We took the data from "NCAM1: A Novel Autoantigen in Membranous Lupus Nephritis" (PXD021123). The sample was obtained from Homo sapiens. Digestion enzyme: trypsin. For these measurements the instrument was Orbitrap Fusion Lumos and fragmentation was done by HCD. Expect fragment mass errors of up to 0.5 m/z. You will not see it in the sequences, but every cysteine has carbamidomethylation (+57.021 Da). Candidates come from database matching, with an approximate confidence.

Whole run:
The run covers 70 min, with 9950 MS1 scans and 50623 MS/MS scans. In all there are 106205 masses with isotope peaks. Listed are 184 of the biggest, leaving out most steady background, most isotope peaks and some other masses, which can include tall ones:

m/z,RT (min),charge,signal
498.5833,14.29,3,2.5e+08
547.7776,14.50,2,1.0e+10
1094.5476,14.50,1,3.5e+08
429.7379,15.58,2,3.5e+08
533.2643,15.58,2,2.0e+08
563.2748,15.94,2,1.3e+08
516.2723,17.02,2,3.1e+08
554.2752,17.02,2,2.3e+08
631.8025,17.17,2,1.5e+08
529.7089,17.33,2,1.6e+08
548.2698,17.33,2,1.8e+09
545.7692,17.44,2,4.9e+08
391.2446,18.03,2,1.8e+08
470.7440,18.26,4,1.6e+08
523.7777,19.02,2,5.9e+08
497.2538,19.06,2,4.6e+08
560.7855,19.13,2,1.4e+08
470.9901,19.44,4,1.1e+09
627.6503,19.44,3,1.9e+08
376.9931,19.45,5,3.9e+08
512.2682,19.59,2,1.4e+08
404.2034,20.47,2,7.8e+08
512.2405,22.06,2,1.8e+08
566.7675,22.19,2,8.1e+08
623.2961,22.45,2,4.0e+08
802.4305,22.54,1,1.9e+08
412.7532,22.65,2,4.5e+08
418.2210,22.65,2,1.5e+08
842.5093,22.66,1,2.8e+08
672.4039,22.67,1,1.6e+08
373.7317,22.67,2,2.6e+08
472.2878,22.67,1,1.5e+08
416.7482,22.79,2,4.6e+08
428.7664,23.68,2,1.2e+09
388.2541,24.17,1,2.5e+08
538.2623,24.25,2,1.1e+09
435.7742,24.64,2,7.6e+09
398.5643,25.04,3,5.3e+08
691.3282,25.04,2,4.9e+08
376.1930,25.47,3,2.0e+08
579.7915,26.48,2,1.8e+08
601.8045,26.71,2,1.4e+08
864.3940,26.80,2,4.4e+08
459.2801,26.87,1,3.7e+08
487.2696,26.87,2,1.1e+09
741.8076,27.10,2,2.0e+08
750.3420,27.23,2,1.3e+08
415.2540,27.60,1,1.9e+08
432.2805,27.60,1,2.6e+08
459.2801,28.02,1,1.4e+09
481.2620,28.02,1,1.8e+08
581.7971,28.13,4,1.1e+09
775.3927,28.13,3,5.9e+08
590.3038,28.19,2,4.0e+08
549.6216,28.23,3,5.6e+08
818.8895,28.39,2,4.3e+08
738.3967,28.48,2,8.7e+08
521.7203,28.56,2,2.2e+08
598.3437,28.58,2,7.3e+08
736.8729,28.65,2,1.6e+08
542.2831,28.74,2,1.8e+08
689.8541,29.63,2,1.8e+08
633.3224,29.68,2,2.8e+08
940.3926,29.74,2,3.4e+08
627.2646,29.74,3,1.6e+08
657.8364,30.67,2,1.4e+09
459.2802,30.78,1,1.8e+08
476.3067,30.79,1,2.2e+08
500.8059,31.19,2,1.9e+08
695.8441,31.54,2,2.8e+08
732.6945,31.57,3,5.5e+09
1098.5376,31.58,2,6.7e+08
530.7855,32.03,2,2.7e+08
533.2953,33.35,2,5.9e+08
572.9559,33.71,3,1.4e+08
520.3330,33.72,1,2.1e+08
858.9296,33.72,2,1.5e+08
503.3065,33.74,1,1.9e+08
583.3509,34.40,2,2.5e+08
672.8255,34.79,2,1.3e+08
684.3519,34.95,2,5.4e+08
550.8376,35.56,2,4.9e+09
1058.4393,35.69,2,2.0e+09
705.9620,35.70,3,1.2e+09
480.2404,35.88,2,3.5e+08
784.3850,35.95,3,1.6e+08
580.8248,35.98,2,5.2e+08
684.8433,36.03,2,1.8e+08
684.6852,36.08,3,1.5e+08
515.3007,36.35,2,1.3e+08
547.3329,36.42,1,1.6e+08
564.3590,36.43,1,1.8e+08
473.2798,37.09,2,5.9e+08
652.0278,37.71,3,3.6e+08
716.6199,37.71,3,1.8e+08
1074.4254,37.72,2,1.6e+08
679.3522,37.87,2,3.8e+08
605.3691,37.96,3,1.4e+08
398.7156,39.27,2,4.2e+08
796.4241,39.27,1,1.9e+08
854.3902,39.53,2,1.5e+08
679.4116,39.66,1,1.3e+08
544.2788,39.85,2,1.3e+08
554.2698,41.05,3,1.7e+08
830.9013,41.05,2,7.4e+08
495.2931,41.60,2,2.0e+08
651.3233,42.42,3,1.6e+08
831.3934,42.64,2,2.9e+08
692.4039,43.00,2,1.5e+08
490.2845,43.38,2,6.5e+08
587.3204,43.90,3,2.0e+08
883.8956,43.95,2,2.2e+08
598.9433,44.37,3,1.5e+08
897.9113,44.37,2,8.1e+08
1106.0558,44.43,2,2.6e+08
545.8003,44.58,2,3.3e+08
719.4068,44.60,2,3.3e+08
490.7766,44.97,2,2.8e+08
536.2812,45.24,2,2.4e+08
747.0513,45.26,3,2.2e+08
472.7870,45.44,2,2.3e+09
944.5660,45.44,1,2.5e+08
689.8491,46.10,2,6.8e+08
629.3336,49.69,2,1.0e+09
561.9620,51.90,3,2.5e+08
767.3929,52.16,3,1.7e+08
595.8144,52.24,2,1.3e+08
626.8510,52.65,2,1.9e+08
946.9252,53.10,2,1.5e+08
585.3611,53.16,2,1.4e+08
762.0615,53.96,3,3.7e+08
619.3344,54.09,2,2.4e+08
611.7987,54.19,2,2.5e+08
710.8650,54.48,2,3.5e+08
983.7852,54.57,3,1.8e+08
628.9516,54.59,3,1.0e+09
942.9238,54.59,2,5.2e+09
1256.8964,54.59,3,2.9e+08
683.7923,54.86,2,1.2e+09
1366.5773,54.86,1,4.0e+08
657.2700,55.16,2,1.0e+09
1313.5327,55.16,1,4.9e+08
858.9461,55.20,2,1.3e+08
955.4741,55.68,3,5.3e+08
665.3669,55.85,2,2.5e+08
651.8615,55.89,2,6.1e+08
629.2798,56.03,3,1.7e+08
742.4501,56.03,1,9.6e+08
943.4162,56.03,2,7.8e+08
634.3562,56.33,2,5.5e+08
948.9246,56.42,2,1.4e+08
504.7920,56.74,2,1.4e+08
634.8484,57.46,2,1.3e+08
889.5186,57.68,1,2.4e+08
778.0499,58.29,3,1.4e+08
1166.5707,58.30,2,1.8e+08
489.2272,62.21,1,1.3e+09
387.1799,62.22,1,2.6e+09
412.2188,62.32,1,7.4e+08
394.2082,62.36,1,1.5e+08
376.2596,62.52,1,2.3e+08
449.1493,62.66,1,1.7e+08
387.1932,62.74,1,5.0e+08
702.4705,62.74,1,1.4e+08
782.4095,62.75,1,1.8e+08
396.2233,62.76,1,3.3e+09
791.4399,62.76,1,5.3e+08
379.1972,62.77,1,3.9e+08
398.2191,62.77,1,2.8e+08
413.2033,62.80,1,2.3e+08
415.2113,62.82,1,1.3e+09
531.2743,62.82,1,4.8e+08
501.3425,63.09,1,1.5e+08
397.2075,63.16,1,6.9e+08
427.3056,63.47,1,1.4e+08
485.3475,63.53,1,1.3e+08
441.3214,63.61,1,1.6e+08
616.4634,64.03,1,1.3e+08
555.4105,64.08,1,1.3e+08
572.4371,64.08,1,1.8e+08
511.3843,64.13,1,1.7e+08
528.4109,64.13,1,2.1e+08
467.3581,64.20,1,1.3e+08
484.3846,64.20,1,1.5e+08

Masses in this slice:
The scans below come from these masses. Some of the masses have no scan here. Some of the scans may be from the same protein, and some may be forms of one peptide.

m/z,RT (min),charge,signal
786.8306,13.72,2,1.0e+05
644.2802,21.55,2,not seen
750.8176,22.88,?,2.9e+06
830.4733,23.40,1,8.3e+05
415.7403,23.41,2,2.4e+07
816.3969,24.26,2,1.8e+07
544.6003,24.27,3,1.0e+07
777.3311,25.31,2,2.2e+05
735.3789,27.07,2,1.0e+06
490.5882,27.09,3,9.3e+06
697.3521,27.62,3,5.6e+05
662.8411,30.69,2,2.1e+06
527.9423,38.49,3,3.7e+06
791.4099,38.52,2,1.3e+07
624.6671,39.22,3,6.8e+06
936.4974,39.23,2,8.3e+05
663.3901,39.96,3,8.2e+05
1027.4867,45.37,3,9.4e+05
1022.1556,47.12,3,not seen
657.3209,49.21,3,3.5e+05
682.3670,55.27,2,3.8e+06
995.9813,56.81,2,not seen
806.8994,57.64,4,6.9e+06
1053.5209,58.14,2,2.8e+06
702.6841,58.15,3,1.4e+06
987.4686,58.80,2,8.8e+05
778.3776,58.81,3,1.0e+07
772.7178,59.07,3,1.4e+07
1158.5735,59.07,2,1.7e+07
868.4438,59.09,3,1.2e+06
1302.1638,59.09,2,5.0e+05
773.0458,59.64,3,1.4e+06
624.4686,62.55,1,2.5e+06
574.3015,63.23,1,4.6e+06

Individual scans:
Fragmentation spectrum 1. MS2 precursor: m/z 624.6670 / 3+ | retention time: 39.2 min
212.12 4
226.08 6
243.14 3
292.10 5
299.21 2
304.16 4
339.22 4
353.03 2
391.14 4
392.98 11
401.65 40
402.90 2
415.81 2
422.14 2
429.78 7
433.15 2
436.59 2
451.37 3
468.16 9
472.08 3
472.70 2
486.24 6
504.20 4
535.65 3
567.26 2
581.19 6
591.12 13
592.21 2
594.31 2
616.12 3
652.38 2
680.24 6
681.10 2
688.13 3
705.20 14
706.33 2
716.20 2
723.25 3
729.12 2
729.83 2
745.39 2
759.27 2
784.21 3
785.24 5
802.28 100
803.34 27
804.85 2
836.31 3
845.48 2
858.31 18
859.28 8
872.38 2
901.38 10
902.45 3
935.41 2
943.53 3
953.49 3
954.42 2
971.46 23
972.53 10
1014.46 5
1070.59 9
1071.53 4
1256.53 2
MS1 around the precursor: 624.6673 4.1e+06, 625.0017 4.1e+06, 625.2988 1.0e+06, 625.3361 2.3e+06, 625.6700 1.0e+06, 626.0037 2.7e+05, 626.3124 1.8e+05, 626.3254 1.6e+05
Possible sequences:
1. YKVPQLEIVPNSAEER [99%]
From: Alpha-S1-casein (CSN1S1, P02662, Bos taurus), a common contaminant
What each peak is: y7 (802.28), y7^2 (401.65), y7 iso1 (803.34), b8 (971.46), b7 (858.31), y6 (705.20), y5 (591.12), y8 (901.38), b8 iso1 (972.53), b9 (1070.59), b7 iso1 (859.28), b7^2 (429.78), y9 (1014.46), b2 (292.10), y4 (504.20), y2 (304.16), b3 (391.14), b9 iso1 (1071.53), b8-18 (953.49), b9^2 (535.65), y8 iso1 (902.45), y8^2 (451.37), y7-18 (784.21), y6 iso1 (706.33), y3 (433.15), y11 (1256.53), y5 iso1 (592.21)

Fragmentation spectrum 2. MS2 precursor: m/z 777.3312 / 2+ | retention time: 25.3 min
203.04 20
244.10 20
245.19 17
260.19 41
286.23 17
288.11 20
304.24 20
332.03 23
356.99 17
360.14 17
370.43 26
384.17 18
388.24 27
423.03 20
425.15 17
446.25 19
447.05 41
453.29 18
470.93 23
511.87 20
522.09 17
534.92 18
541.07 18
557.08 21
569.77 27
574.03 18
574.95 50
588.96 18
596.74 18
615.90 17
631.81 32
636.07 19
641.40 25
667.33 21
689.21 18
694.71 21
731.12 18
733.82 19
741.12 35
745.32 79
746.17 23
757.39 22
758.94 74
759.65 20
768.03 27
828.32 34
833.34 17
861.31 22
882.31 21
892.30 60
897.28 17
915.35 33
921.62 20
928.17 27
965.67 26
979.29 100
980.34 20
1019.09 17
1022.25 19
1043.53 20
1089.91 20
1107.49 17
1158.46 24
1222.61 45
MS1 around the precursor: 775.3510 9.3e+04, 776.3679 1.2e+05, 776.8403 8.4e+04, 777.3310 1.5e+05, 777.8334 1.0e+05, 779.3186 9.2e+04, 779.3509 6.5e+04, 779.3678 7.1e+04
Possible sequences:
1. SN(deam)EDQSM(ox)GNWQIK [99%]
From: Prelamin-A/C (LMNA, P02545)
What each peak is: y8 (979.29), y6 (745.32), y7 (892.30), b5 (574.95), y10 (1222.61), b4 (447.05), y2 (260.19), y3 (388.24), y6 iso1 (746.17), b3 (332.03), b5-18 (557.08), b2 (203.04), a3 (304.24), y12^2 (733.82), y4 (574.03), y9 (1107.49)

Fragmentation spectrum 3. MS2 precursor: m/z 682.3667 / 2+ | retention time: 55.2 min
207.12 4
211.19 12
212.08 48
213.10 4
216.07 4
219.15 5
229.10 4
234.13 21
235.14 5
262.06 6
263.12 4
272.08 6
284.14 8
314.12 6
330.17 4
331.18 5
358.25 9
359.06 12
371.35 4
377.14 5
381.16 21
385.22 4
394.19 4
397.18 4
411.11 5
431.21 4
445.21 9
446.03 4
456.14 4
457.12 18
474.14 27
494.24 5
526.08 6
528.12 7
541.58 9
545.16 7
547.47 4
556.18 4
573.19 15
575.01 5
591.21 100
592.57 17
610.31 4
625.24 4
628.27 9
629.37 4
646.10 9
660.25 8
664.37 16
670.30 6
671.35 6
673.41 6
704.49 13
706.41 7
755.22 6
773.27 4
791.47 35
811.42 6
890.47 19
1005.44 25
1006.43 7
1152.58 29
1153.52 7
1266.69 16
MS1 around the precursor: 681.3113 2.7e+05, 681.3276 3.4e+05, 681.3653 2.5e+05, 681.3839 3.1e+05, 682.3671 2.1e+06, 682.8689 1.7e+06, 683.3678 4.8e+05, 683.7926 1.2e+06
Possible sequences:
1. PNFDVSIPLFSK [99%]
From: Exostosin-1 (EXT1, Q16394)
What each peak is: y5 (591.21), b2 (212.08), y7 (791.47), y10 (1152.58), b4 (474.14), y9 (1005.44), y2 (234.13), y3 (381.16), y8 (890.47), b4-17 (457.12), y11 (1266.69), b5 (573.19), y6 (704.49), b3 (359.06), b6 (660.25), y10 iso1 (1153.52), y9 iso1 (1006.43), a5 (545.16), precursor-18^2 (673.41), y4 (494.24), a3 (331.18), b7 (773.27), b4-18 (456.14), b5-17 (556.18), y2-18 (216.07)

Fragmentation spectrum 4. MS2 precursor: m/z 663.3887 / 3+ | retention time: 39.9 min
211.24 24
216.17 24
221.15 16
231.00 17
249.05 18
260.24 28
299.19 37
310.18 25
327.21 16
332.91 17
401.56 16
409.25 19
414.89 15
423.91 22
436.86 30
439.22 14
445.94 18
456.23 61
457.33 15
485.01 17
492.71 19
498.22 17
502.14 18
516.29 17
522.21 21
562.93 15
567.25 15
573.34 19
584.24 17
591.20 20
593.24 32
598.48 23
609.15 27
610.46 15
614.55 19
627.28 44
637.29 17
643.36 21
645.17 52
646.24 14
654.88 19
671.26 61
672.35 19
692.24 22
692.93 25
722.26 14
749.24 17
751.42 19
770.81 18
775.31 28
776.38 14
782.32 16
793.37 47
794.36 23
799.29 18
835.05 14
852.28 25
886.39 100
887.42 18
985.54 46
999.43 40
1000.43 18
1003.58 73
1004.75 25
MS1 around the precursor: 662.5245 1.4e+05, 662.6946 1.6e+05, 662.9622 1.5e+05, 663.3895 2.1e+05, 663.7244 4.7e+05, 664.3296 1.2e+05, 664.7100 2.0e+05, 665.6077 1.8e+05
Possible sequences:
1. TAVIHAVTPLVSQSQPVLK [99%]
From: Exostosin-1 (EXT1, Q16394)
What each peak is: y8 (886.39), b10 (1003.58), y6 (671.26), y4 (456.23), b8 (793.37), y9 (985.54), b6 (593.24), b9-18^2 (436.86), b8-18 (775.31), y2 (260.24), b10 iso1 (1004.75), y11^2 (598.48), b8 iso1 (794.36), b7 (692.24), b5 (522.21), y6 iso1 (672.35), y8 iso1 (887.42), b9^2 (445.94), b10^2 (502.14), y7 (799.29), y5 (584.24), y7-17 (782.32), y4 iso1 (457.33), b8-18 iso1 (776.38), y4-17 (439.22)

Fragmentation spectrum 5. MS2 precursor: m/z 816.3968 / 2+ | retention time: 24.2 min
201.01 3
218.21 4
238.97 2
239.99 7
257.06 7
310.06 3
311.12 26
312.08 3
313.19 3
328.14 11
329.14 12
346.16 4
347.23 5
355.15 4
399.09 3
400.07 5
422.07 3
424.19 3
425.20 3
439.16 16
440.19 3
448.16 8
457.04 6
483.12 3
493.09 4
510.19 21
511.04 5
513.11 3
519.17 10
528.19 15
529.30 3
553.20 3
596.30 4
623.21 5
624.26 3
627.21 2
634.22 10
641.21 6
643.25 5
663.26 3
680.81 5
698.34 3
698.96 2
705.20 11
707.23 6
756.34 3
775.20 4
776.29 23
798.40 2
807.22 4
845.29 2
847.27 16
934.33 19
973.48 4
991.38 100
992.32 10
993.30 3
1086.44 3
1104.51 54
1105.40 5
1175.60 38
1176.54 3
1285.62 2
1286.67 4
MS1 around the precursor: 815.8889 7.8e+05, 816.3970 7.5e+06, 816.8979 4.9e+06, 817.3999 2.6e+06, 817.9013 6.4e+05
Possible sequences:
1. EAQQALGSAAADATEAK [99%]
From: Laminin subunit gamma-1 (LAMC1, P11047)
What each peak is: y11 (991.38), y12 (1104.51), y13 (1175.60), b3-18 (311.12), y8 (776.29), b5-18 (510.19), y10 (934.33), b4-18 (439.16), y9 (847.27), b5 (528.19), b3 or y3-18 (329.14), y7 (705.20), y11 iso1 (992.32), y6 (634.22), y5 (519.17), y4 (448.16), b6 (641.21), b4 (457.04), y12 iso1 (1105.40), b6-18 (623.21), y3 (347.23), y2 (218.21), y12-18 (1086.44), y13 iso1 (1176.54), y9^2 (424.19), b7 (698.34), b5 iso1 (529.30)

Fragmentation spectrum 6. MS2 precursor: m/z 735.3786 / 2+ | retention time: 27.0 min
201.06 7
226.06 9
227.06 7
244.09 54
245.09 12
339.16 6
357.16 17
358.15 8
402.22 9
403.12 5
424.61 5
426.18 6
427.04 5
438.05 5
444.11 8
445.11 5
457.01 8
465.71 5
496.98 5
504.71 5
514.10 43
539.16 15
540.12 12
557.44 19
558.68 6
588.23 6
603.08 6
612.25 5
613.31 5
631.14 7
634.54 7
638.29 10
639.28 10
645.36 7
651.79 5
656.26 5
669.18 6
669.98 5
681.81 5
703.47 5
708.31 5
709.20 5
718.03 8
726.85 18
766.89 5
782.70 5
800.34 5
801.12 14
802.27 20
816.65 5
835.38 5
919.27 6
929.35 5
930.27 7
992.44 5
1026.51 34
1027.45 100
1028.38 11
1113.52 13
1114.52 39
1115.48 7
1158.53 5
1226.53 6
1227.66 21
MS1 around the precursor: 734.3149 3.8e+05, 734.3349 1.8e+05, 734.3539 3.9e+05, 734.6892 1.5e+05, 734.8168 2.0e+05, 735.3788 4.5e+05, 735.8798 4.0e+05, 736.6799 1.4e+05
Possible sequences:
1. DQLSPQYVHNLR [99%]
From: Exostosin-1 (EXT1, Q16394)
What each peak is: b2 (244.09), y8^2 (514.10), y8 (1026.51), y9^2 (557.44), b3 (357.16), y4 (539.16), y9 (1113.52), b11-18^2 (639.28), y5 (638.29), b2-18 (226.06), y3 (402.22), b4 (444.11), b6 (669.18), b3-18 (339.16), y10 (1226.53), b4-18 (426.18), y7 (929.35)

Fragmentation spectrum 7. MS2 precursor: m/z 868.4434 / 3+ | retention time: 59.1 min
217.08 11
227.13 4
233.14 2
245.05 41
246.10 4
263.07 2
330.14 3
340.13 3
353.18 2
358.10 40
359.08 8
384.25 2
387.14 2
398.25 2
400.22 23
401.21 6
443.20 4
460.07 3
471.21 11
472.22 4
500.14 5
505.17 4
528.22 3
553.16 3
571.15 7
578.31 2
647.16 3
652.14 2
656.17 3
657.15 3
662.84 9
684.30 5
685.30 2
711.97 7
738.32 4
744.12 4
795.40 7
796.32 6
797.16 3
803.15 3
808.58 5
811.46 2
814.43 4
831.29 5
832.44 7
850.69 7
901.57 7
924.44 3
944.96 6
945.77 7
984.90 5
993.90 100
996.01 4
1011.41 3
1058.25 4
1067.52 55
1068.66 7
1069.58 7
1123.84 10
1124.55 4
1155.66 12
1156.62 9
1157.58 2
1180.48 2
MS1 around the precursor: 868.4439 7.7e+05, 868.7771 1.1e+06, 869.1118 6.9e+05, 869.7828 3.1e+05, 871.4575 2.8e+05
Possible sequences:
1. DELLFPSWEALFSGSEGPLKPGAR [99%]
From: Collagen alpha-1(XVIII) chain (COL18A1, P39060)
What each peak is: y19^2 (993.90), y20^2 (1067.52), b2 (245.05), b3 (358.10), y4 (400.22), y12 (1155.66), a2 (217.08), b4 (471.21), y21^2 (1123.84), y12 iso1 (1156.62), y19^3 (662.84), b3 iso1 (359.08), y8 (795.40), y17^2 (901.57), y18^2 (944.96), y4 iso1 (401.21), y16^2 (808.58), b4 iso1 (472.22), y5 (528.22), a3 (330.14), b3-18 (340.13), y8^2 (398.25), y12^2 (578.31)

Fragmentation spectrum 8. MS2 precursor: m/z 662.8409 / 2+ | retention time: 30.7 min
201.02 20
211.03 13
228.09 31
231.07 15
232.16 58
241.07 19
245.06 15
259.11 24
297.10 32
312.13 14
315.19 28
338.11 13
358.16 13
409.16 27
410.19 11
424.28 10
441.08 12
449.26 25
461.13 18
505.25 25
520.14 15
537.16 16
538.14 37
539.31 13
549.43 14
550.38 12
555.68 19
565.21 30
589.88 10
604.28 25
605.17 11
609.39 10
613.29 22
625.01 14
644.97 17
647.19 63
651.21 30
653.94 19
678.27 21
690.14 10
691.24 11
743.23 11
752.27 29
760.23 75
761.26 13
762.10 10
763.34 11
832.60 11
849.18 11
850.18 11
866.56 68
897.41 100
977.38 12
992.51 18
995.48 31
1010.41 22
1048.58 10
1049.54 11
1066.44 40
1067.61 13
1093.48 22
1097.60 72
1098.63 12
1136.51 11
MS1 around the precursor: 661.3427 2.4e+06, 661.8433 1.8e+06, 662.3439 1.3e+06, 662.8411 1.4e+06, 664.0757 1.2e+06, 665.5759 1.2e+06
Possible sequences:
1. VQSLHLWNN(deam)GR [99%]
From: Exostosin-1 (EXT1, Q16394)
What each peak is: y7 (897.41), y6 (760.23), y9 (1097.60), y5 (647.19), y2 (232.16), b3-18 (297.10), b2 (228.09), b5 (565.21), b3 (315.19), y7^2 (449.26), y10^2 (613.29), b9 (1093.48), y8 (1010.41), b6 (678.27), precursor-18^2 (653.94), y4 (461.13), y9^2 (549.43), y6 iso1 (761.26), b2-17 (211.03), y9 iso1 (1098.63)

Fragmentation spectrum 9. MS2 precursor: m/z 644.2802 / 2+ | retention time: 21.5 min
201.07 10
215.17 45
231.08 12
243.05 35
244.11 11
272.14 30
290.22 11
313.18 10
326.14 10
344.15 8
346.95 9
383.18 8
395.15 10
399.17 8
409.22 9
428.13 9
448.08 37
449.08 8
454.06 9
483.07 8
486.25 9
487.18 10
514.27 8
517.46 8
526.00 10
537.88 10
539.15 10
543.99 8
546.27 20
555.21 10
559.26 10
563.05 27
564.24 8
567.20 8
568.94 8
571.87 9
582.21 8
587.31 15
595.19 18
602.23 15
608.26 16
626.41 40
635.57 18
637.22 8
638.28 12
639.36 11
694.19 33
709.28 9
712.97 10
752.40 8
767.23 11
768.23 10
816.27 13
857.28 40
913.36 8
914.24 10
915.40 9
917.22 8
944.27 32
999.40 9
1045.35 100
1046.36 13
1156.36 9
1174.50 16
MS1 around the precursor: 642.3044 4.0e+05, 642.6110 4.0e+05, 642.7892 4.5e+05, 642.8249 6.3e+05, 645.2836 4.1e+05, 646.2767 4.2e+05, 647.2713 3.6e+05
Possible sequences:
1. IETSYMDGTN(deam)R [95%]
From: Nidogen-1 (NID1, P14543)
What each peak is: y9 (1045.35), a2 (215.17), y7 (857.28), y4 (448.08), b2 (243.05), y6 (694.19), y8 (944.27), y2-18 (272.14), y5 (563.05), y10 (1174.50), y9 iso1 (1046.36), y2 (290.22), b3-18 (326.14), y10-18 (1156.36), y5 iso1 (564.24), b3 (344.15), y4 iso1 (449.08)

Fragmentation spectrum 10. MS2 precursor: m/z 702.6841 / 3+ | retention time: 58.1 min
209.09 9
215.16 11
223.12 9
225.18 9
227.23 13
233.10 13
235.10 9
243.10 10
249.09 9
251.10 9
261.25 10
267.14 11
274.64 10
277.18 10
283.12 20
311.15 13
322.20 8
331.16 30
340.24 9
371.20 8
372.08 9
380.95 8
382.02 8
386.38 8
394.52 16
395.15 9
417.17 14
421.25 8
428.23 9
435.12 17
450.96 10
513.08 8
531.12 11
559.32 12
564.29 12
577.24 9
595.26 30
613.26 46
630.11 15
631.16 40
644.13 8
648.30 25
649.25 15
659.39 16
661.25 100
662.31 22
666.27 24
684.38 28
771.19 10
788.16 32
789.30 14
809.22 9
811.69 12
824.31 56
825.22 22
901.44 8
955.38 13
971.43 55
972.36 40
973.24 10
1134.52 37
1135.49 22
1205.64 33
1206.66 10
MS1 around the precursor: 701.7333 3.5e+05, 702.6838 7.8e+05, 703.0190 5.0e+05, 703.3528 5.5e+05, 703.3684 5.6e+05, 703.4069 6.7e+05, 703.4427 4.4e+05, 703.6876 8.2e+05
Possible sequences:
1. M(ox)IGVNQELAYFYPELFR [99%]
From: Alpha-S1-casein (CSN1S1, P02662, Bos taurus), a common contaminant
What each peak is: y5 (661.25), y6 (824.31), y7 (971.43), y8 (1134.52), y9 (1205.64), b7 or y12^2 (788.16), y5^2 (331.16), y5 iso1 (662.31), y6 iso1 (825.22), y3 (435.12), b6 (659.39), b4 (417.17), a2 (233.10), y4 (564.29), b5 (531.12), y9 iso1 (1206.66), b2 (261.25), b2-18 (243.10), b8 (901.44), y2 (322.20), y5-17 (644.13)

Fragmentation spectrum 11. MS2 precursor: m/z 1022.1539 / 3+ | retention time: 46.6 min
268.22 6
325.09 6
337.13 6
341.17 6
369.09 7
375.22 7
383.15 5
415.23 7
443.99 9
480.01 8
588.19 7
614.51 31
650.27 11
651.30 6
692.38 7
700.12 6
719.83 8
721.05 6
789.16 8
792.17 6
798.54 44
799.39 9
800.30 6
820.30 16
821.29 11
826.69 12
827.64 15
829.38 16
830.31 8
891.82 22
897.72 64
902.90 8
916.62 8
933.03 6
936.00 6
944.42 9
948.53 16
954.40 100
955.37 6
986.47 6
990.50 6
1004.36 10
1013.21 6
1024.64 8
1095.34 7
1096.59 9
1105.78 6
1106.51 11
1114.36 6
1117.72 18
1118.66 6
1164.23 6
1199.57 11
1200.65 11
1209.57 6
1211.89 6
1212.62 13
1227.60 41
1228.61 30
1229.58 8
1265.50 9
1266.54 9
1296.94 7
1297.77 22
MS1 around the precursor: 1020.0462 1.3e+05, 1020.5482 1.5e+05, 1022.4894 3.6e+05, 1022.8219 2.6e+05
Possible sequences:
1. GFP(ox)GPPGPDGLP(ox)GSM(ox)GP(ox)PGTPSVDHGFLVTR [10%]
2. GFP(ox)GPP(ox)GPDGLPGSM(ox)GP(ox)PGTPSVDHGFLVTR [10%]
3. GFP(ox)GPPGP(ox)DGLP(ox)GSMGP(ox)PGTPSVDHGFLVTR [5%]
4. another sequence or form [75%]
From: Collagen alpha-1(IV) chain (COL4A1, P02462), if the peptide is right
What each peak is, assuming the first: y29^3 (954.40), y27^3 (897.72), y15^2 (798.54), y11 (1227.60), y11^2 (614.51), y11 iso1 (1228.61), y7 (829.38), b9-18 (820.30), y16^2 or y25-18^3 (826.69), b9-18 iso1 (821.29), y8 (944.42), b14 (1265.50), y28^3 (916.62), y7 iso1 (830.31), y26^2 (1296.94), y7^2 (415.23), y6 (692.38), y11-18 (1209.57), b11-18 (990.50)

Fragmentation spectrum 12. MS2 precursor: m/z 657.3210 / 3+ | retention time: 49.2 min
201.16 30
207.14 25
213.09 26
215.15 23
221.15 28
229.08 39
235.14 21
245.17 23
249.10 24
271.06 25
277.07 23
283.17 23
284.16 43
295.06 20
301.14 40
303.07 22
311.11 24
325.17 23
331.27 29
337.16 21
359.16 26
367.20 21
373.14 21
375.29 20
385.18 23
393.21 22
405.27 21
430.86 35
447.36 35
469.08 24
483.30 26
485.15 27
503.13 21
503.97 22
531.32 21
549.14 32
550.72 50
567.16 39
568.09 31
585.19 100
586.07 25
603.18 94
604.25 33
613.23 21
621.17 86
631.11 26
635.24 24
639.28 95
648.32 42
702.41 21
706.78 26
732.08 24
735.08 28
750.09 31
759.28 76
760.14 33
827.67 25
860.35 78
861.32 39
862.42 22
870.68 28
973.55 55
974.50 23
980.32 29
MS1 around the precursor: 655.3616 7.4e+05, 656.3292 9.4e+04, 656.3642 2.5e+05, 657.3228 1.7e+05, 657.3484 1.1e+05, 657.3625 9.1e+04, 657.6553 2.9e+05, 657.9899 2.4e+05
Possible sequences:
1. WTNDYSMVLTGAAIYHK [90%]
From: Exostosin-1 (EXT1, Q16394)
What each peak is: y8 (860.35), y7 (759.28), y9 (973.55), y2 (284.16), y8 iso1 (861.32), y8^2 (430.86), y3 (447.36), y7 iso1 (760.14), y9 iso1 (974.50), b3-17 (385.18), y6 (702.41)

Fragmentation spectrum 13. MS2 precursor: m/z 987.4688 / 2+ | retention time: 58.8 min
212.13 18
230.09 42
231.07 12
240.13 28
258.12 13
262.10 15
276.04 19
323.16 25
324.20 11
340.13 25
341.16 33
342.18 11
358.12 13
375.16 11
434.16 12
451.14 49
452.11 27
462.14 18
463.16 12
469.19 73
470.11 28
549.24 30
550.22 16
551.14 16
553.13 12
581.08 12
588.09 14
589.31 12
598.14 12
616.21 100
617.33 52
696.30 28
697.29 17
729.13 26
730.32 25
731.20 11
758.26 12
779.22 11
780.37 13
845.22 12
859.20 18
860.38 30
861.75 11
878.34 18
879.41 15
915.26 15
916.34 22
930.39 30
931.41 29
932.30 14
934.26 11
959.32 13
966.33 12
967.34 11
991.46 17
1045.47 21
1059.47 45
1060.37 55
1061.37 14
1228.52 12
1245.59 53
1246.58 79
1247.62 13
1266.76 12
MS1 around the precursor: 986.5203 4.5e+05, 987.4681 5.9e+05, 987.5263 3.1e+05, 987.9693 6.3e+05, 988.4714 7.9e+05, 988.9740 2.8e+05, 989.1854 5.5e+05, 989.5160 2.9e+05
Possible sequences:
1. (pyro)-QQTQFLWEAYFSSVEK [99%]
From: Exostosin-1 (EXT1, Q16394)
What each peak is: b5 (616.21), b4 (469.19), y10 (1245.59), b5 iso1 (617.33), b4-18 (451.14), y9 (1059.47), b3 (341.16), y5 (549.24), y8 (930.39), y6 (696.30), b4 iso1 (470.11), b2 (240.13), b3-18 (323.16), y2 (276.04), y4 (462.14), a2 (212.13), y6 iso1 (697.29), b7 (915.26), y2-18 (258.12), y3-17 (358.12), y10-17 (1228.52), b5-18 (598.14), y3 (375.16)

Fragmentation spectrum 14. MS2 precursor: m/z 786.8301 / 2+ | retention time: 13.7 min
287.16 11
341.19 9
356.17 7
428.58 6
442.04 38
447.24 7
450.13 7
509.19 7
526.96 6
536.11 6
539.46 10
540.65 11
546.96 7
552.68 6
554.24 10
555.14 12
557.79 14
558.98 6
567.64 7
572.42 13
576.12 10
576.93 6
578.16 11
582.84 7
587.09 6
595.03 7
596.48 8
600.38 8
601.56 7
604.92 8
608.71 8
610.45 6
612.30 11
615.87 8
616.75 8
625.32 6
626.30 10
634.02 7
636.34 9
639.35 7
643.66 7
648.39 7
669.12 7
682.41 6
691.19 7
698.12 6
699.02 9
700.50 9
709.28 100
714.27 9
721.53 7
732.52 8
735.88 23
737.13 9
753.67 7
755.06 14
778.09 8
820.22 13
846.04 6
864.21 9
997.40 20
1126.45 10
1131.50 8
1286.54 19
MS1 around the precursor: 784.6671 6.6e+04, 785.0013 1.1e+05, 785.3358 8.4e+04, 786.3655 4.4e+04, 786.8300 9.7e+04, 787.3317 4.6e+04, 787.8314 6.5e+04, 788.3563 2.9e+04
Possible sequences:
1. TGQCECQPGITGQH [99%]
From: Laminin subunit gamma-1 (LAMC1, P11047)
What each peak is: y7 (709.28), y4 (442.04), y9 (997.40), y11 (1286.54), y5 (555.14), b3 (287.16), y6 (612.30), y10 (1126.45), b5 (576.12), y3 (341.19), b7 (864.21), precursor-18^2 (778.09), b10 (1131.50), y7-18 (691.19), b4 (447.24)

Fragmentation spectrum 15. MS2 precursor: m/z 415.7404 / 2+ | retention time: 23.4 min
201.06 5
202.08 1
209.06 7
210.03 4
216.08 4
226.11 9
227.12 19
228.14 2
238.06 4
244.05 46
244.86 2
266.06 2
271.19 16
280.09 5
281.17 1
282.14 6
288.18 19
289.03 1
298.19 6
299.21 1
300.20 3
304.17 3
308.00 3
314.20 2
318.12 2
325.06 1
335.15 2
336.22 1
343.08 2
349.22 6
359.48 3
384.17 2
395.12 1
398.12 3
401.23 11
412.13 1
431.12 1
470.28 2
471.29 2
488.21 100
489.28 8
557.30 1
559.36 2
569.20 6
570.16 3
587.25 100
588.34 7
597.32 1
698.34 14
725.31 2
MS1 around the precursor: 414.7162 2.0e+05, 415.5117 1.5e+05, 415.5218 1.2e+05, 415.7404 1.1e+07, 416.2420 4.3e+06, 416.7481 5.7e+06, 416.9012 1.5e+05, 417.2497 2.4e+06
Possible sequences:
1. DQVSILR [95%]
From: Exostosin-1 (EXT1, Q16394) (or a close relative)
What each peak is: y4 (488.21), y5 (587.25), b2 (244.05), y2 (288.18), b2-17 (227.12), y2-17 (271.19), y6-17 (698.34), y3 (401.23), b2-18 (226.11), y4 iso1 (489.28), y5 iso1 (588.34), a2 (216.08), y3-17 (384.17), b3 (343.08), y4-18 (470.28)

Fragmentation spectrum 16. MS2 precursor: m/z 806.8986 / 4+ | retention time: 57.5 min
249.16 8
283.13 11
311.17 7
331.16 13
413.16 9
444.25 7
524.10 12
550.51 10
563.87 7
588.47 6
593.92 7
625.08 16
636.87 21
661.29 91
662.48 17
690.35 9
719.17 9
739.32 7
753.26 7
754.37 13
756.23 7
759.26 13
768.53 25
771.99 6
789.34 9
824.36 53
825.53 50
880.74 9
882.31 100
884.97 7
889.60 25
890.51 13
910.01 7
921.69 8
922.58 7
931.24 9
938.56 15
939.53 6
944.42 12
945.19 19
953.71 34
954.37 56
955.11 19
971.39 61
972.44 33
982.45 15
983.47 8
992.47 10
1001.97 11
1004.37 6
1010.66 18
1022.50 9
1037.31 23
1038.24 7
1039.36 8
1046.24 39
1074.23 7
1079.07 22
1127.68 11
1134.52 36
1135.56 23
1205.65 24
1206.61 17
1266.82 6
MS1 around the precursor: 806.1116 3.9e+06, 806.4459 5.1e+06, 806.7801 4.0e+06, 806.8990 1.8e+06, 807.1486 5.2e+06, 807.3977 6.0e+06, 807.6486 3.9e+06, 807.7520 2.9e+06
Possible sequences:
1. EGIHAQ(deam)QKEPM(ox)IGVNQELAYFYPELFR [40%]
2. EGIHAQ(deam)QKEP(ox)MIGVNQELAYFYPELFR [30%]
3. EGIHAQQ(deam)KEPM(ox)IGVNQELAYFYPELFR [25%]
From: Alpha-S1-casein (CSN1S1, P02662, Bos taurus), a common contaminant
What each peak is, assuming the first: y5 (661.29), y7 (971.39), y6 (824.36), b19^2 (1046.24), y8 (1134.52), b17^2 (953.71), y7 iso1 (972.44), b16^2 (889.60), b14^2 (768.53), y9 (1205.65), y8 iso1 (1135.56), b18^2 (1010.66), y9 iso1 (1206.61), y5 iso1 (662.48), y5^2 (331.16), b20^2 (1127.68), b18-17^2 or b18-18^2 (1001.97), b13^2 (719.17), b12^2 (690.35), b9 (1022.50), b9-18 (1004.37)

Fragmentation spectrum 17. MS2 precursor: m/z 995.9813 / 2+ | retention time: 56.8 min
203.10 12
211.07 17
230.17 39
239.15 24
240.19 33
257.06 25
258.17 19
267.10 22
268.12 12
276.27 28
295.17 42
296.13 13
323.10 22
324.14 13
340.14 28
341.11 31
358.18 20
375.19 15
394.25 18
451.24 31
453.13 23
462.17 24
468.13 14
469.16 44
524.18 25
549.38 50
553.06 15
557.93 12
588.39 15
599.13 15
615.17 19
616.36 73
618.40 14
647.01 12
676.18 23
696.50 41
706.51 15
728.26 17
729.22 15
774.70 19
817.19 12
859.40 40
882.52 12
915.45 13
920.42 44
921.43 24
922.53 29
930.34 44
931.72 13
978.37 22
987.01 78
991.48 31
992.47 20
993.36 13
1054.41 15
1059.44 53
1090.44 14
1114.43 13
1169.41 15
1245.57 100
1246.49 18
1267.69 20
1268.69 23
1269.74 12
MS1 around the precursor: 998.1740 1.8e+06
Compared with scan 13, this peptide measures about 17.03 Da heavier. The peaks in common include scan 13's y2, y3, y4, y5, y6, y8, y9 and y10. Shifted by that mass: scan 13's b2 to 257.06, b3 to 358.18.
Possible sequences:
1. QQTQFLWEAYFSSVEK [99%]
From: Exostosin-1 (EXT1, Q16394)
What each peak is: y10 (1245.57), precursor-18^2 (987.01), b5-17 (616.36), y9 (1059.44), y5 (549.38), y8 (930.34), b4-17 (469.16), y6 (696.50), y7 (859.40), b2-17 (240.19), b3-17 (341.11), y2 (276.27), b3-18 (340.14), b2 (257.06), b2-18 (239.15), y4 (462.17), b3 (358.18), b5-18 (615.17), y10 iso1 (1246.49), b6-18 (728.26), y3 (375.19), b4-18 (468.13), b9-18 (1114.43), b7-17 (915.45)

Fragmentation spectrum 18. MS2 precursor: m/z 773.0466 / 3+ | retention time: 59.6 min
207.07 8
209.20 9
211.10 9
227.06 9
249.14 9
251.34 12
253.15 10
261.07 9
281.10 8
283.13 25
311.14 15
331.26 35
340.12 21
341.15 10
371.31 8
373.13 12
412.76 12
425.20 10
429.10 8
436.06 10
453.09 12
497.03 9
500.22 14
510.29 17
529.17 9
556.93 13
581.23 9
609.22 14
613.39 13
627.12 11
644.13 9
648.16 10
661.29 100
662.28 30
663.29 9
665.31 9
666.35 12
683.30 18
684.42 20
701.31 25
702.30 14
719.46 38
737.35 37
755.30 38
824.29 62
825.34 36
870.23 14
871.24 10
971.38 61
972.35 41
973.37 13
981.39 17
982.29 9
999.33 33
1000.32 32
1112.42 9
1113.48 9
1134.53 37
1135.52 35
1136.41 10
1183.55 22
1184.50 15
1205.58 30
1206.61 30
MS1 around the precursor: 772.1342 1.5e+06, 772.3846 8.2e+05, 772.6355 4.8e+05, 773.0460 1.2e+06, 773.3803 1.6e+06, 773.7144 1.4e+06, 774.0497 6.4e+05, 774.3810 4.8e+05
Against scan 10, this peptide measures about 211.09 Da heavier. The peaks in common include that scan's y5, y5^2, y6, y7, y8 and y9. Moved by the same mass: scan 10's b6 to 870.23 (b8 here), b8 to 1112.42 (b10 here).
Possible sequences:
1. EPMIGVN(deam)QELAYFYPELFR [65%]
2. EPMIGVNQ(deam)ELAYFYPELFR [30%]
From: Alpha-S1-casein (CSN1S1, P02662, Bos taurus), a common contaminant
What each peak is, assuming the first: y5 (661.29), y6 (824.29), y7 (971.38), y7 iso1 (972.35), y8 (1134.53), y6 iso1 (825.34), y5^2 (331.26), b9 (999.33), y5 iso1 (662.28), y9 (1205.58), b11 (1183.55), b3-18 (340.12), b9-18 (981.39), b11 iso1 (1184.50), b8 (870.23), b9^2 or a5 (500.22), b6-18 (609.22), b10^2 (556.93), y6^2 (412.76), b4-18 (453.09), b6 (627.12), b8 iso1 (871.24), b2 (227.06), b10 (1112.42), b9-18 iso1 (982.29)

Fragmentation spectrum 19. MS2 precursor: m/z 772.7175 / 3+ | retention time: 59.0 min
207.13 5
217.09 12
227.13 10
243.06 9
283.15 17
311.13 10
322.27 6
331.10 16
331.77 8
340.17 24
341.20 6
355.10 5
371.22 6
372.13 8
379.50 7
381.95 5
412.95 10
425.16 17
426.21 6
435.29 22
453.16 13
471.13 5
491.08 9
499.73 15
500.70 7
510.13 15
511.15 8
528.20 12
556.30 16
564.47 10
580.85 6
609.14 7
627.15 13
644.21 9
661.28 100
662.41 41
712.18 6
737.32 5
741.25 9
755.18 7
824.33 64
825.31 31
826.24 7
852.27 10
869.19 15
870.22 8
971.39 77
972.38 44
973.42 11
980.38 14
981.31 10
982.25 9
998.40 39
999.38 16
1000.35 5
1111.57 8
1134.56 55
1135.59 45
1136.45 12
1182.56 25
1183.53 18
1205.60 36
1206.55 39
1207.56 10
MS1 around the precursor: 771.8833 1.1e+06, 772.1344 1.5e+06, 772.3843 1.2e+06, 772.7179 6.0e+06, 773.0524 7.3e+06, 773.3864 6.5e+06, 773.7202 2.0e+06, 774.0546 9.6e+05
Relative to scan 10, this peptide measures about 210.10 Da heavier. Shared peaks include that scan's y3, y4, y5, y5^2, y6, y7, y8 and y9. Shifted by that mass: scan 10's b2 to 471.13 (b4 here), b4 to 627.15 (b6 here), b5 to 741.25 (b7 here), b6 to 869.19 (b8 here), b8 to 1111.57 (b10 here).
Possible sequences:
1. EPMIGVNQELAYFYPELFR [99%]
From: Alpha-S1-casein (CSN1S1, P02662, Bos taurus), a common contaminant
What each peak is: y5 (661.28), y7 (971.39), y6 (824.33), y8 (1134.56), y8 iso1 (1135.59), y7 iso1 (972.38), y5 iso1 (662.41), b9 or b17^2 (998.40), y9 (1205.60), y6 iso1 (825.31), b11 (1182.56), b3-18 (340.17), y3 (435.29), b11 iso1 (1183.53), b10^2 (556.30), y5^2 (331.10), b5-18 (510.13), b9^2 (499.73), b8 (869.19), y16^2 or b9-18 (980.38), b6 (627.15), b4-18 (453.16), b5 (528.20), b8-17 (852.27), y6^2 (412.95), b2 (227.13), y4 (564.47), b7 (741.25), y5-17 (644.21), b10 (1111.57), b8 iso1 (870.22), b6-18 (609.14), y2 (322.27), b4 (471.13)

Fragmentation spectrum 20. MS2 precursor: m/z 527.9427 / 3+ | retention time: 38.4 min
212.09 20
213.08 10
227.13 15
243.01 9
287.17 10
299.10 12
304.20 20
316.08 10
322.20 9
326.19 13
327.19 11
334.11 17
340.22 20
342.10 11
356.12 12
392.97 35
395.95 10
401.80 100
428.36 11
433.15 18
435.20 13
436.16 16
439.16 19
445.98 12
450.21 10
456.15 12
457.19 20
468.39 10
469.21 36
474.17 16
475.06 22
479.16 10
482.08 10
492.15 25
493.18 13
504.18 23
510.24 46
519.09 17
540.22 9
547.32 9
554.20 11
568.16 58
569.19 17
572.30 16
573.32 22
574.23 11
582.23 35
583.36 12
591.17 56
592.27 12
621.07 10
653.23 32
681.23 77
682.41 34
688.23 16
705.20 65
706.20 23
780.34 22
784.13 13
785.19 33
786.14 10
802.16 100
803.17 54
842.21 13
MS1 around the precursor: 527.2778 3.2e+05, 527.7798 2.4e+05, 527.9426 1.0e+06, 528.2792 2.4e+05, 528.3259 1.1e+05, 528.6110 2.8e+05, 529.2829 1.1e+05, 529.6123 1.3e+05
Compared with scan 1, this peptide measures about 290.17 Da lighter. The peaks in common include scan 1's y2, y3, y4, y5, y6, y7 and y7^2. Moved by the same mass: scan 1's b7 to 568.16 (b5 here), b8 to 681.23 (b6 here), b9 to 780.34 (b7 here).
Possible sequences:
1. VPQ(deam)LEIVPNSAEER [95%]
From: Alpha-S1-casein (CSN1S1, P02662, Bos taurus), a common contaminant
What each peak is: y7 (802.16), y7^2 (401.80), b6 (681.23), y6 (705.20), b5 (568.16), y5 (591.17), y7 iso1 (803.17), b6 iso1 (682.41), y6 iso1 (706.20), y4 (504.18), b7 (780.34), y2 (304.20), b4 or b8^2 (439.16), y3 (433.15), b5 iso1 (569.19), y10^2 (572.30), y6-17 (688.23), y5 iso1 (592.27), a5 or b10^2 (540.22)

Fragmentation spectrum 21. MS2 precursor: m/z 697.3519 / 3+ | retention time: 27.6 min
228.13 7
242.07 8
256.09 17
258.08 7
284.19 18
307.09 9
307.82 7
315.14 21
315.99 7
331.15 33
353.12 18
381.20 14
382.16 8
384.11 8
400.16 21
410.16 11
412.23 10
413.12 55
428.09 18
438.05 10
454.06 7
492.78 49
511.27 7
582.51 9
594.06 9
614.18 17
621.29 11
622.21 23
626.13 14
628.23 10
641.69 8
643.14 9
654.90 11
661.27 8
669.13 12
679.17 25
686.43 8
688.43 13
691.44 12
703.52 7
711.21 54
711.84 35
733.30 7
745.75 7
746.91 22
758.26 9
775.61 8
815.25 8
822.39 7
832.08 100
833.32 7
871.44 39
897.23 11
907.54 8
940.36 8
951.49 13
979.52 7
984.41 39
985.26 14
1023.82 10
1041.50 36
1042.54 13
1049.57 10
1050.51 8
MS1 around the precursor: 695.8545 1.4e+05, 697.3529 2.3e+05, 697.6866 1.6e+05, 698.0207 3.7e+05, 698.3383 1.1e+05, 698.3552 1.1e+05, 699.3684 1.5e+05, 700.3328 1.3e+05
Possible sequences:
1. EGPPGRTGQ(deam)KGSLGEAGAPGHK as its M+1 isotope [20%]
2. EGPPGRTGQKGSLGEAGAPGHK as its M+2 isotope [10%]
3. another sequence or form [70%]
From: Collagen alpha-1(XVIII) chain (COL18A1, P39060), if the peptide is right
What each peak is, assuming the first: y2 or b3 (284.19), a3 (256.09), b4 (381.20), y9^2 (412.23), b5 or y4 (438.05)

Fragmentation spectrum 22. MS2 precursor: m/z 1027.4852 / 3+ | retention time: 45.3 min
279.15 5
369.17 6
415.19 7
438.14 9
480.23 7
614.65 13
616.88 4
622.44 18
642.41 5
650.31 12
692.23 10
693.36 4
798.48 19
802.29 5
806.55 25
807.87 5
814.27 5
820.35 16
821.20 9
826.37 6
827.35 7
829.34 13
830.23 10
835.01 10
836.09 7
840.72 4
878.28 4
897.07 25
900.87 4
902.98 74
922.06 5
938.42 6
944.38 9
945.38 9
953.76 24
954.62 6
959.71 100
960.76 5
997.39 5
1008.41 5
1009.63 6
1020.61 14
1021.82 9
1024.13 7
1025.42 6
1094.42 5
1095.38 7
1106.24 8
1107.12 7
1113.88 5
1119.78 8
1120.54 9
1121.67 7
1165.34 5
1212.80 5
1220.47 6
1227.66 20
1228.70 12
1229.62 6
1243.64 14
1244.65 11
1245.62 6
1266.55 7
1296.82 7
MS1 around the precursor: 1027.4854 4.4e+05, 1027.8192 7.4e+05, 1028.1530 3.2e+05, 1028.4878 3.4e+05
Possible sequences:
1. GFP(ox)GP(ox)PGP(ox)DGLPGSM(ox)GPP(ox)GTPSVDHGFLVTR [10%]
2. GFP(ox)GPP(ox)GP(ox)DGLPGSM(ox)GP(ox)PGTPSVDHGFLVTR [10%]
3. GFP(ox)GP(ox)PGP(ox)DGLPGSMGP(ox)P(ox)GTPSVDHGFLVTR [5%]
4. another sequence or form [75%]
From: Collagen alpha-1(IV) chain (COL4A1, P02462), if the peptide is right
What each peak is, assuming the first: y29^3 (959.71), y27^3 (902.98), y11 (1227.66), y15^2 (798.48), y7 (829.34), y11 iso1 (1228.70), y6 (692.23), y8 (944.38), y22^2 (1106.24), y7^2 (415.19), y9-18 (1025.42)

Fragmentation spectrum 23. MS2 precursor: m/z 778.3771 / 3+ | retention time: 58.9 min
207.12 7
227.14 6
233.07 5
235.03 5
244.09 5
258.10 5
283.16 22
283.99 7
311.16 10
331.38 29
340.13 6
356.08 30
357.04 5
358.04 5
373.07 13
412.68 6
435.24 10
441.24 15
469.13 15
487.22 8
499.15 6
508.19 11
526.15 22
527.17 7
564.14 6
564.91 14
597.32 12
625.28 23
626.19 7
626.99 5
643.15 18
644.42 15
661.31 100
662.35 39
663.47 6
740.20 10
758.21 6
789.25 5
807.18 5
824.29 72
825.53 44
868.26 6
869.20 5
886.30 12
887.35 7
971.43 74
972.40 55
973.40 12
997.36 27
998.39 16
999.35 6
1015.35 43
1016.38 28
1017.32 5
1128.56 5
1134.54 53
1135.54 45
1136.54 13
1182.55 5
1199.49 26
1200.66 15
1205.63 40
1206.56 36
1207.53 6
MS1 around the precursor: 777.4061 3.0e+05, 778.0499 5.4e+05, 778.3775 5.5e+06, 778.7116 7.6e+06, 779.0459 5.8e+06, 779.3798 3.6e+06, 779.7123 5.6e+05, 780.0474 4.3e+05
Compared with scan 19, this peptide measures about 16.98 Da heavier. Recurring here: scan 19's y4, y5, y5^2, y6, y6^2, y7, y8 and y9. Shifted by that mass, divided by the ion's charge: that scan's b7 to 758.21, b8 to 886.30, b9^2 to 508.19, b10 to 1128.56, b10^2 to 564.91.
Possible sequences:
1. EPM(ox)IGVN(deam)QELAYFYPELFR [75%]
2. EPM(ox)IGVNQ(deam)ELAYFYPELFR [20%]
From: Alpha-S1-casein (CSN1S1, P02662, Bos taurus), a common contaminant
What each peak is, assuming the first: y5 (661.31), y7 (971.43), y6 (824.29), y7 iso1 (972.40), y8 (1134.54), y8 iso1 (1135.54), b9 (1015.35), y9 (1205.63), y5 iso1 (662.35), y9 iso1 (1206.56), b3-18 (356.08), y5^2 (331.38), b9 iso1 (1016.38), b9-18 or b17-18^2 (997.36), b11 (1199.49), b6-18 (625.28), b5-18 (526.15), b11 iso1 (1200.66), b4-18 (469.13), b10^2 (564.91), b8 (886.30), b9^2 (508.19), y3 (435.24), b7-18 (740.20), b4 (487.22), b5-18 iso1 (527.17), b6-18 iso1 (626.19), b8 iso1 (887.35), b2 (227.14), b9-18^2 (499.15), y4 (564.14), y6^2 (412.68), b7 (758.21), b8-18 (868.26), b11-17 (1182.55), b10 (1128.56), b3-18 iso1 (357.04)

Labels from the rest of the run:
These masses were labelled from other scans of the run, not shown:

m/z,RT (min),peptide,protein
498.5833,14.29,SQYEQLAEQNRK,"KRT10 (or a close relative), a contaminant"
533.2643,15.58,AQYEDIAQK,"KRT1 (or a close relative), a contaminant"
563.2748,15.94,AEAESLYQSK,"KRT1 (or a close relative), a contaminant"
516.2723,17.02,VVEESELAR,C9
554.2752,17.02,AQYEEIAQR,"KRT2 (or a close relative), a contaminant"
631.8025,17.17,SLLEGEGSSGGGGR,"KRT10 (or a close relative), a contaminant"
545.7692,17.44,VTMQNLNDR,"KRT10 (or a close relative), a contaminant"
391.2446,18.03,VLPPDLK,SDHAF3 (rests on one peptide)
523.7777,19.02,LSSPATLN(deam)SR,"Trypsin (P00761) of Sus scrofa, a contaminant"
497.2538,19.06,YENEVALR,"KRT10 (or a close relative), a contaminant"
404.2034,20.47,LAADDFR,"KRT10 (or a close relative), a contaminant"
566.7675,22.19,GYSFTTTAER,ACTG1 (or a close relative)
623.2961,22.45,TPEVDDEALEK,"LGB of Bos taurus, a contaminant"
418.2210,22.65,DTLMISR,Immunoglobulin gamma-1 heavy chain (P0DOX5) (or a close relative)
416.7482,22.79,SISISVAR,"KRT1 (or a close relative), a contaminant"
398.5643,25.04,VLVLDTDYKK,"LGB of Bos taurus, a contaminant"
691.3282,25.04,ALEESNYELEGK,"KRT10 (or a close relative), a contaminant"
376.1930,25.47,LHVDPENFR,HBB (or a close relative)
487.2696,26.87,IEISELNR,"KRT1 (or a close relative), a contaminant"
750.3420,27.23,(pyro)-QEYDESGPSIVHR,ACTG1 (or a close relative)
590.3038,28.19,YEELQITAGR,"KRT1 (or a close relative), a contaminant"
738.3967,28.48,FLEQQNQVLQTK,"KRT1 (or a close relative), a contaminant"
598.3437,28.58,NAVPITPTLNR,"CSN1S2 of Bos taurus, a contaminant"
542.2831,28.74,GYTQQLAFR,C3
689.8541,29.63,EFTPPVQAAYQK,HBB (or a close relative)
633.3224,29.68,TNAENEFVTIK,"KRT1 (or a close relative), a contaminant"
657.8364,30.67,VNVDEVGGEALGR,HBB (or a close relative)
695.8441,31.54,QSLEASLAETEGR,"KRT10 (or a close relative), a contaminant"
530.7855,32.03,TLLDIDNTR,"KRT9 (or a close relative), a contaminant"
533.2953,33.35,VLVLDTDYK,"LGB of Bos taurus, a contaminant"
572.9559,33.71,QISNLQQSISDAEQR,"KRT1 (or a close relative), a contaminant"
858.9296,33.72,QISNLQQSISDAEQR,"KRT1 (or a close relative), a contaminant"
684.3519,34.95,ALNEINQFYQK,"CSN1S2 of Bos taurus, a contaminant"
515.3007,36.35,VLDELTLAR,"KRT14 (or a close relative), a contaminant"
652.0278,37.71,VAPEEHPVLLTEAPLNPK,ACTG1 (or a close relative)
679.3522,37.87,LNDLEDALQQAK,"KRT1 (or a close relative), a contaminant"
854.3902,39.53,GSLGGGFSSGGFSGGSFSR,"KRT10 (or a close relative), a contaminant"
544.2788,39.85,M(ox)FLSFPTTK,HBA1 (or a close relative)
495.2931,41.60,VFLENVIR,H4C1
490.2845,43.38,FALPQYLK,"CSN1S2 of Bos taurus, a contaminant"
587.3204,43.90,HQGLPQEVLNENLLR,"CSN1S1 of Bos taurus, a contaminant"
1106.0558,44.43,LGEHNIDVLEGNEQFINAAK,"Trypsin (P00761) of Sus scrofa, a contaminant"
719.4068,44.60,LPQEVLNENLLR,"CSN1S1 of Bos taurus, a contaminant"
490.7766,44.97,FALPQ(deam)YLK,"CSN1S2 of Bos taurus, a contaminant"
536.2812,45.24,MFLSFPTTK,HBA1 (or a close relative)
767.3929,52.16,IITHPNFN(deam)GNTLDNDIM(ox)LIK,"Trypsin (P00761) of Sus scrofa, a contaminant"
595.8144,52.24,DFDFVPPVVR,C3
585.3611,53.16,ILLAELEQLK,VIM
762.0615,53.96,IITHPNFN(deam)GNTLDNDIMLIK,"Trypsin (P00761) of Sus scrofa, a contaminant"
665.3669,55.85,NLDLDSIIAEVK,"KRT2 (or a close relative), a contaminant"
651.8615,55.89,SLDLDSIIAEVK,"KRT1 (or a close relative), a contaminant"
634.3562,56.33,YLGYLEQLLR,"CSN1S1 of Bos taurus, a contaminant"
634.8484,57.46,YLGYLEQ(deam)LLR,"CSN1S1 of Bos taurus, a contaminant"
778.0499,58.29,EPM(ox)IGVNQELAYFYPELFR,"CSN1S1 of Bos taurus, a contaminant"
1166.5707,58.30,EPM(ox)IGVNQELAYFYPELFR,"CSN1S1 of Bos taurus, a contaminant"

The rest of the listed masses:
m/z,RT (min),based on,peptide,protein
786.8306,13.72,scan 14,TGQCECQPGITGQH,LAMC1
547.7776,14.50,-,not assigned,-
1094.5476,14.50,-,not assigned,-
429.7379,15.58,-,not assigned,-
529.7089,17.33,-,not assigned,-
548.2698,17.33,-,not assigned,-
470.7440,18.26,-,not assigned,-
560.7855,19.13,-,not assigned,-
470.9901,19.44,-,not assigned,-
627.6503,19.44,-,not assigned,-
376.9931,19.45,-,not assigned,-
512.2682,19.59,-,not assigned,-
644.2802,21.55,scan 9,IETSYMDGTN(deam)R,NID1
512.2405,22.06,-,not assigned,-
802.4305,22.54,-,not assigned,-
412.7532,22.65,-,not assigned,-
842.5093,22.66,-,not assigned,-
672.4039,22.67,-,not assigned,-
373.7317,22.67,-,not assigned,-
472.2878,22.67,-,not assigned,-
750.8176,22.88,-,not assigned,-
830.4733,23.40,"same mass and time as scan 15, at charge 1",DQVSILR,EXT1 (or a close relative)
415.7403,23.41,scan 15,DQVSILR,EXT1 (or a close relative)
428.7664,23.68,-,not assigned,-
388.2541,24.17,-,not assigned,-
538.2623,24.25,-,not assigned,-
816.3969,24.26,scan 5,EAQQALGSAAADATEAK,LAMC1
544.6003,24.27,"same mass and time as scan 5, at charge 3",EAQQALGSAAADATEAK,LAMC1
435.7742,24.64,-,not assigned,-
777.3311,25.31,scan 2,SN(deam)EDQSM(ox)GNWQIK,LMNA
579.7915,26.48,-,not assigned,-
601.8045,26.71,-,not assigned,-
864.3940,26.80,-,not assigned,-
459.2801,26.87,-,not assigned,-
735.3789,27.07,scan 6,DQLSPQYVHNLR,EXT1
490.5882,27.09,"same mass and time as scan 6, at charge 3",DQLSPQYVHNLR,EXT1
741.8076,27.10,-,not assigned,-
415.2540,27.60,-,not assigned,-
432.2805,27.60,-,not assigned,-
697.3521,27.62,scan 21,EGPPGRTGQ(deam)KGSLGEAGAPGHK as its M+1 isotope (only a guess),"COL18A1, if the peptide is right"
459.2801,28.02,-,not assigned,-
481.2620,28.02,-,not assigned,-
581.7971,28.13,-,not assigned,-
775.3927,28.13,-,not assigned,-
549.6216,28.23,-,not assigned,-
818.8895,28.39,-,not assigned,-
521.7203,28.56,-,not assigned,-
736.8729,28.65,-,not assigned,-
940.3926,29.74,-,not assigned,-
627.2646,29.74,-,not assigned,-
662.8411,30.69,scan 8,VQSLHLWNN(deam)GR,EXT1
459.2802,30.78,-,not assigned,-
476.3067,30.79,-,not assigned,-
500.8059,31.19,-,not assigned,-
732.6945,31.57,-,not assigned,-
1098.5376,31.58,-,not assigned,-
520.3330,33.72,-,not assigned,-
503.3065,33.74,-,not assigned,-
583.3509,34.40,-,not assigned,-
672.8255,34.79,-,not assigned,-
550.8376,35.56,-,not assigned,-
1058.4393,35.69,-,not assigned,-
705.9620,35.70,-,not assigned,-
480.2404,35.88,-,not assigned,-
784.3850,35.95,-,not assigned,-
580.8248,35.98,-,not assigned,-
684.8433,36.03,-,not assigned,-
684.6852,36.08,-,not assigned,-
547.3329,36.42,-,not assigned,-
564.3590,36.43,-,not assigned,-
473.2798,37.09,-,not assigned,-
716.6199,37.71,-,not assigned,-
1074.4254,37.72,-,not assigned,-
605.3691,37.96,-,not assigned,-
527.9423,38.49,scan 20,VPQ(deam)LEIVPNSAEER,"CSN1S1 of Bos taurus, a contaminant"
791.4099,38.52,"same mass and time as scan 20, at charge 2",VPQ(deam)LEIVPNSAEER,"CSN1S1 of Bos taurus, a contaminant"
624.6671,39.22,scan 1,YKVPQLEIVPNSAEER,"CSN1S1 of Bos taurus, a contaminant"
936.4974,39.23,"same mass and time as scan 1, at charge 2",YKVPQLEIVPNSAEER,"CSN1S1 of Bos taurus, a contaminant"
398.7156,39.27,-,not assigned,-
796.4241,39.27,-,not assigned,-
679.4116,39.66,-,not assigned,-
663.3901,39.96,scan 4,TAVIHAVTPLVSQSQPVLK,EXT1
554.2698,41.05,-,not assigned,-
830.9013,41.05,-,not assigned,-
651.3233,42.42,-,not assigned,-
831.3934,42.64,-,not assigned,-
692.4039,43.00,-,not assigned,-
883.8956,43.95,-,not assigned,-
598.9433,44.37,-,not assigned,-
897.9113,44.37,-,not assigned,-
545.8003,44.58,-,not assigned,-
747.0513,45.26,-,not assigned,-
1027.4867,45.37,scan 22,GFP(ox)GP(ox)PGP(ox)DGLPGSM(ox)GPP(ox)GTPSVDHGFLVTR (only a guess),"COL4A1, if the peptide is right"
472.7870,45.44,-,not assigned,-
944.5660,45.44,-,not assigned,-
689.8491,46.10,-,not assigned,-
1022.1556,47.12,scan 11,GFP(ox)GPPGPDGLP(ox)GSM(ox)GP(ox)PGTPSVDHGFLVTR (only a guess),"COL4A1, if the peptide is right"
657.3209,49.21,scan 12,WTNDYSMVLTGAAIYHK,EXT1
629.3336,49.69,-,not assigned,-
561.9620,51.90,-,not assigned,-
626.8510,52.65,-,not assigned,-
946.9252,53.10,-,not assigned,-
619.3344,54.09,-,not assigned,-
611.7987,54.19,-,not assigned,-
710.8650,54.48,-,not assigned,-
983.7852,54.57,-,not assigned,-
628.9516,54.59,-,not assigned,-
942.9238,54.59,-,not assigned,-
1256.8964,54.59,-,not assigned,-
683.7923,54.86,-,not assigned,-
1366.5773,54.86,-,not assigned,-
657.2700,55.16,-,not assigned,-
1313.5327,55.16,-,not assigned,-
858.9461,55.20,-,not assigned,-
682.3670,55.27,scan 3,PNFDVSIPLFSK,EXT1
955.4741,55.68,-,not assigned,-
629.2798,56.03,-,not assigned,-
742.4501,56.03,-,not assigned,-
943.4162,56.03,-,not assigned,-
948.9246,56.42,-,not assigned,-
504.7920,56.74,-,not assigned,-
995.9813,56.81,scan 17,QQTQFLWEAYFSSVEK,EXT1
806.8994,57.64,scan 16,EGIHAQ(deam)QKEPM(ox)IGVNQELAYFYPELFR (site uncertain),"CSN1S1 of Bos taurus, a contaminant"
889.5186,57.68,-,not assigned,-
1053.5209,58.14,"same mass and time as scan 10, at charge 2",M(ox)IGVNQELAYFYPELFR,"CSN1S1 of Bos taurus, a contaminant"
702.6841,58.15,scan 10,M(ox)IGVNQELAYFYPELFR,"CSN1S1 of Bos taurus, a contaminant"
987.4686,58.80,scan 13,(pyro)-QQTQFLWEAYFSSVEK,EXT1
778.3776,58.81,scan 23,EPM(ox)IGVN(deam)QELAYFYPELFR (site uncertain),"CSN1S1 of Bos taurus, a contaminant"
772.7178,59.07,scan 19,EPMIGVNQELAYFYPELFR,"CSN1S1 of Bos taurus, a contaminant"
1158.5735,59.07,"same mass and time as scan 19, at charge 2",EPMIGVNQELAYFYPELFR,"CSN1S1 of Bos taurus, a contaminant"
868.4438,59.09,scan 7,DELLFPSWEALFSGSEGPLKPGAR,COL18A1
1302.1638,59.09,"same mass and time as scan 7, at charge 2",DELLFPSWEALFSGSEGPLKPGAR,COL18A1
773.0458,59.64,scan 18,EPMIGVN(deam)QELAYFYPELFR (site uncertain),"CSN1S1 of Bos taurus, a contaminant"
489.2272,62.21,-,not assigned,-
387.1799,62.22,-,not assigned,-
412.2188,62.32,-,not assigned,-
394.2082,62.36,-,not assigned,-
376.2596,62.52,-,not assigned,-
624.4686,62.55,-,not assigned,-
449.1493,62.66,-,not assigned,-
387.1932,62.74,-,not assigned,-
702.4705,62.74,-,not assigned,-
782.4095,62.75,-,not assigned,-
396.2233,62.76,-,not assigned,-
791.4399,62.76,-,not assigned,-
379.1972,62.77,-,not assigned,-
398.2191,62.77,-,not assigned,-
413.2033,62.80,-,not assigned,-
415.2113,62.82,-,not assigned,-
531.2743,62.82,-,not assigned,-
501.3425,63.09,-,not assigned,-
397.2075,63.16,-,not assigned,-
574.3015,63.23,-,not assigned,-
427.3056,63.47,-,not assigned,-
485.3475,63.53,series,"likely a PEG-type polymer or detergent, in a series 44.026 Da apart in neutral mass",-
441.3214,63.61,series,"likely a PEG-type polymer or detergent, in a series 44.026 Da apart in neutral mass",-
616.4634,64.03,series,"likely a PEG-type polymer or detergent, in a series 44.026 Da apart in neutral mass",-
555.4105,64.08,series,"likely a PEG-type polymer or detergent, in a series 44.026 Da apart in neutral mass",-
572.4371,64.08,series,"likely a PEG-type polymer or detergent, in a series 44.026 Da apart in neutral mass",-
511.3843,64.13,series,"likely a PEG-type polymer or detergent, in a series 44.026 Da apart in neutral mass",-
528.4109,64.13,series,"likely a PEG-type polymer or detergent, in a series 44.026 Da apart in neutral mass",-
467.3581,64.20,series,"likely a PEG-type polymer or detergent, in a series 44.026 Da apart in neutral mass",-
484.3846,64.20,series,"likely a PEG-type polymer or detergent, in a series 44.026 Da apart in neutral mass",-

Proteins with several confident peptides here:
- Scans 1, 10, 16, 18, 19, 20 and 23: 5 peptides of Alpha-S1-casein (CSN1S1, P02662, Bos taurus), a common contaminant. These scans cover residues 119-134 and 140-166 of its 214 residues.
- Scans 3, 4, 6, 8, 12, 13, 15 and 17: 7 peptides of Exostosin-1 (EXT1, Q16394). These scans cover residues 164-175, 178-188, 228-239, 406-421, 481-499, 612-628 and 731-737 of its 746 residues. 1 of the peptides could also come from a close relative.
- Scans 5 and 14: 2 peptides of Laminin subunit gamma-1 (LAMC1, P11047). These scans cover residues 951-964 and 1407-1423 of its 1609 residues.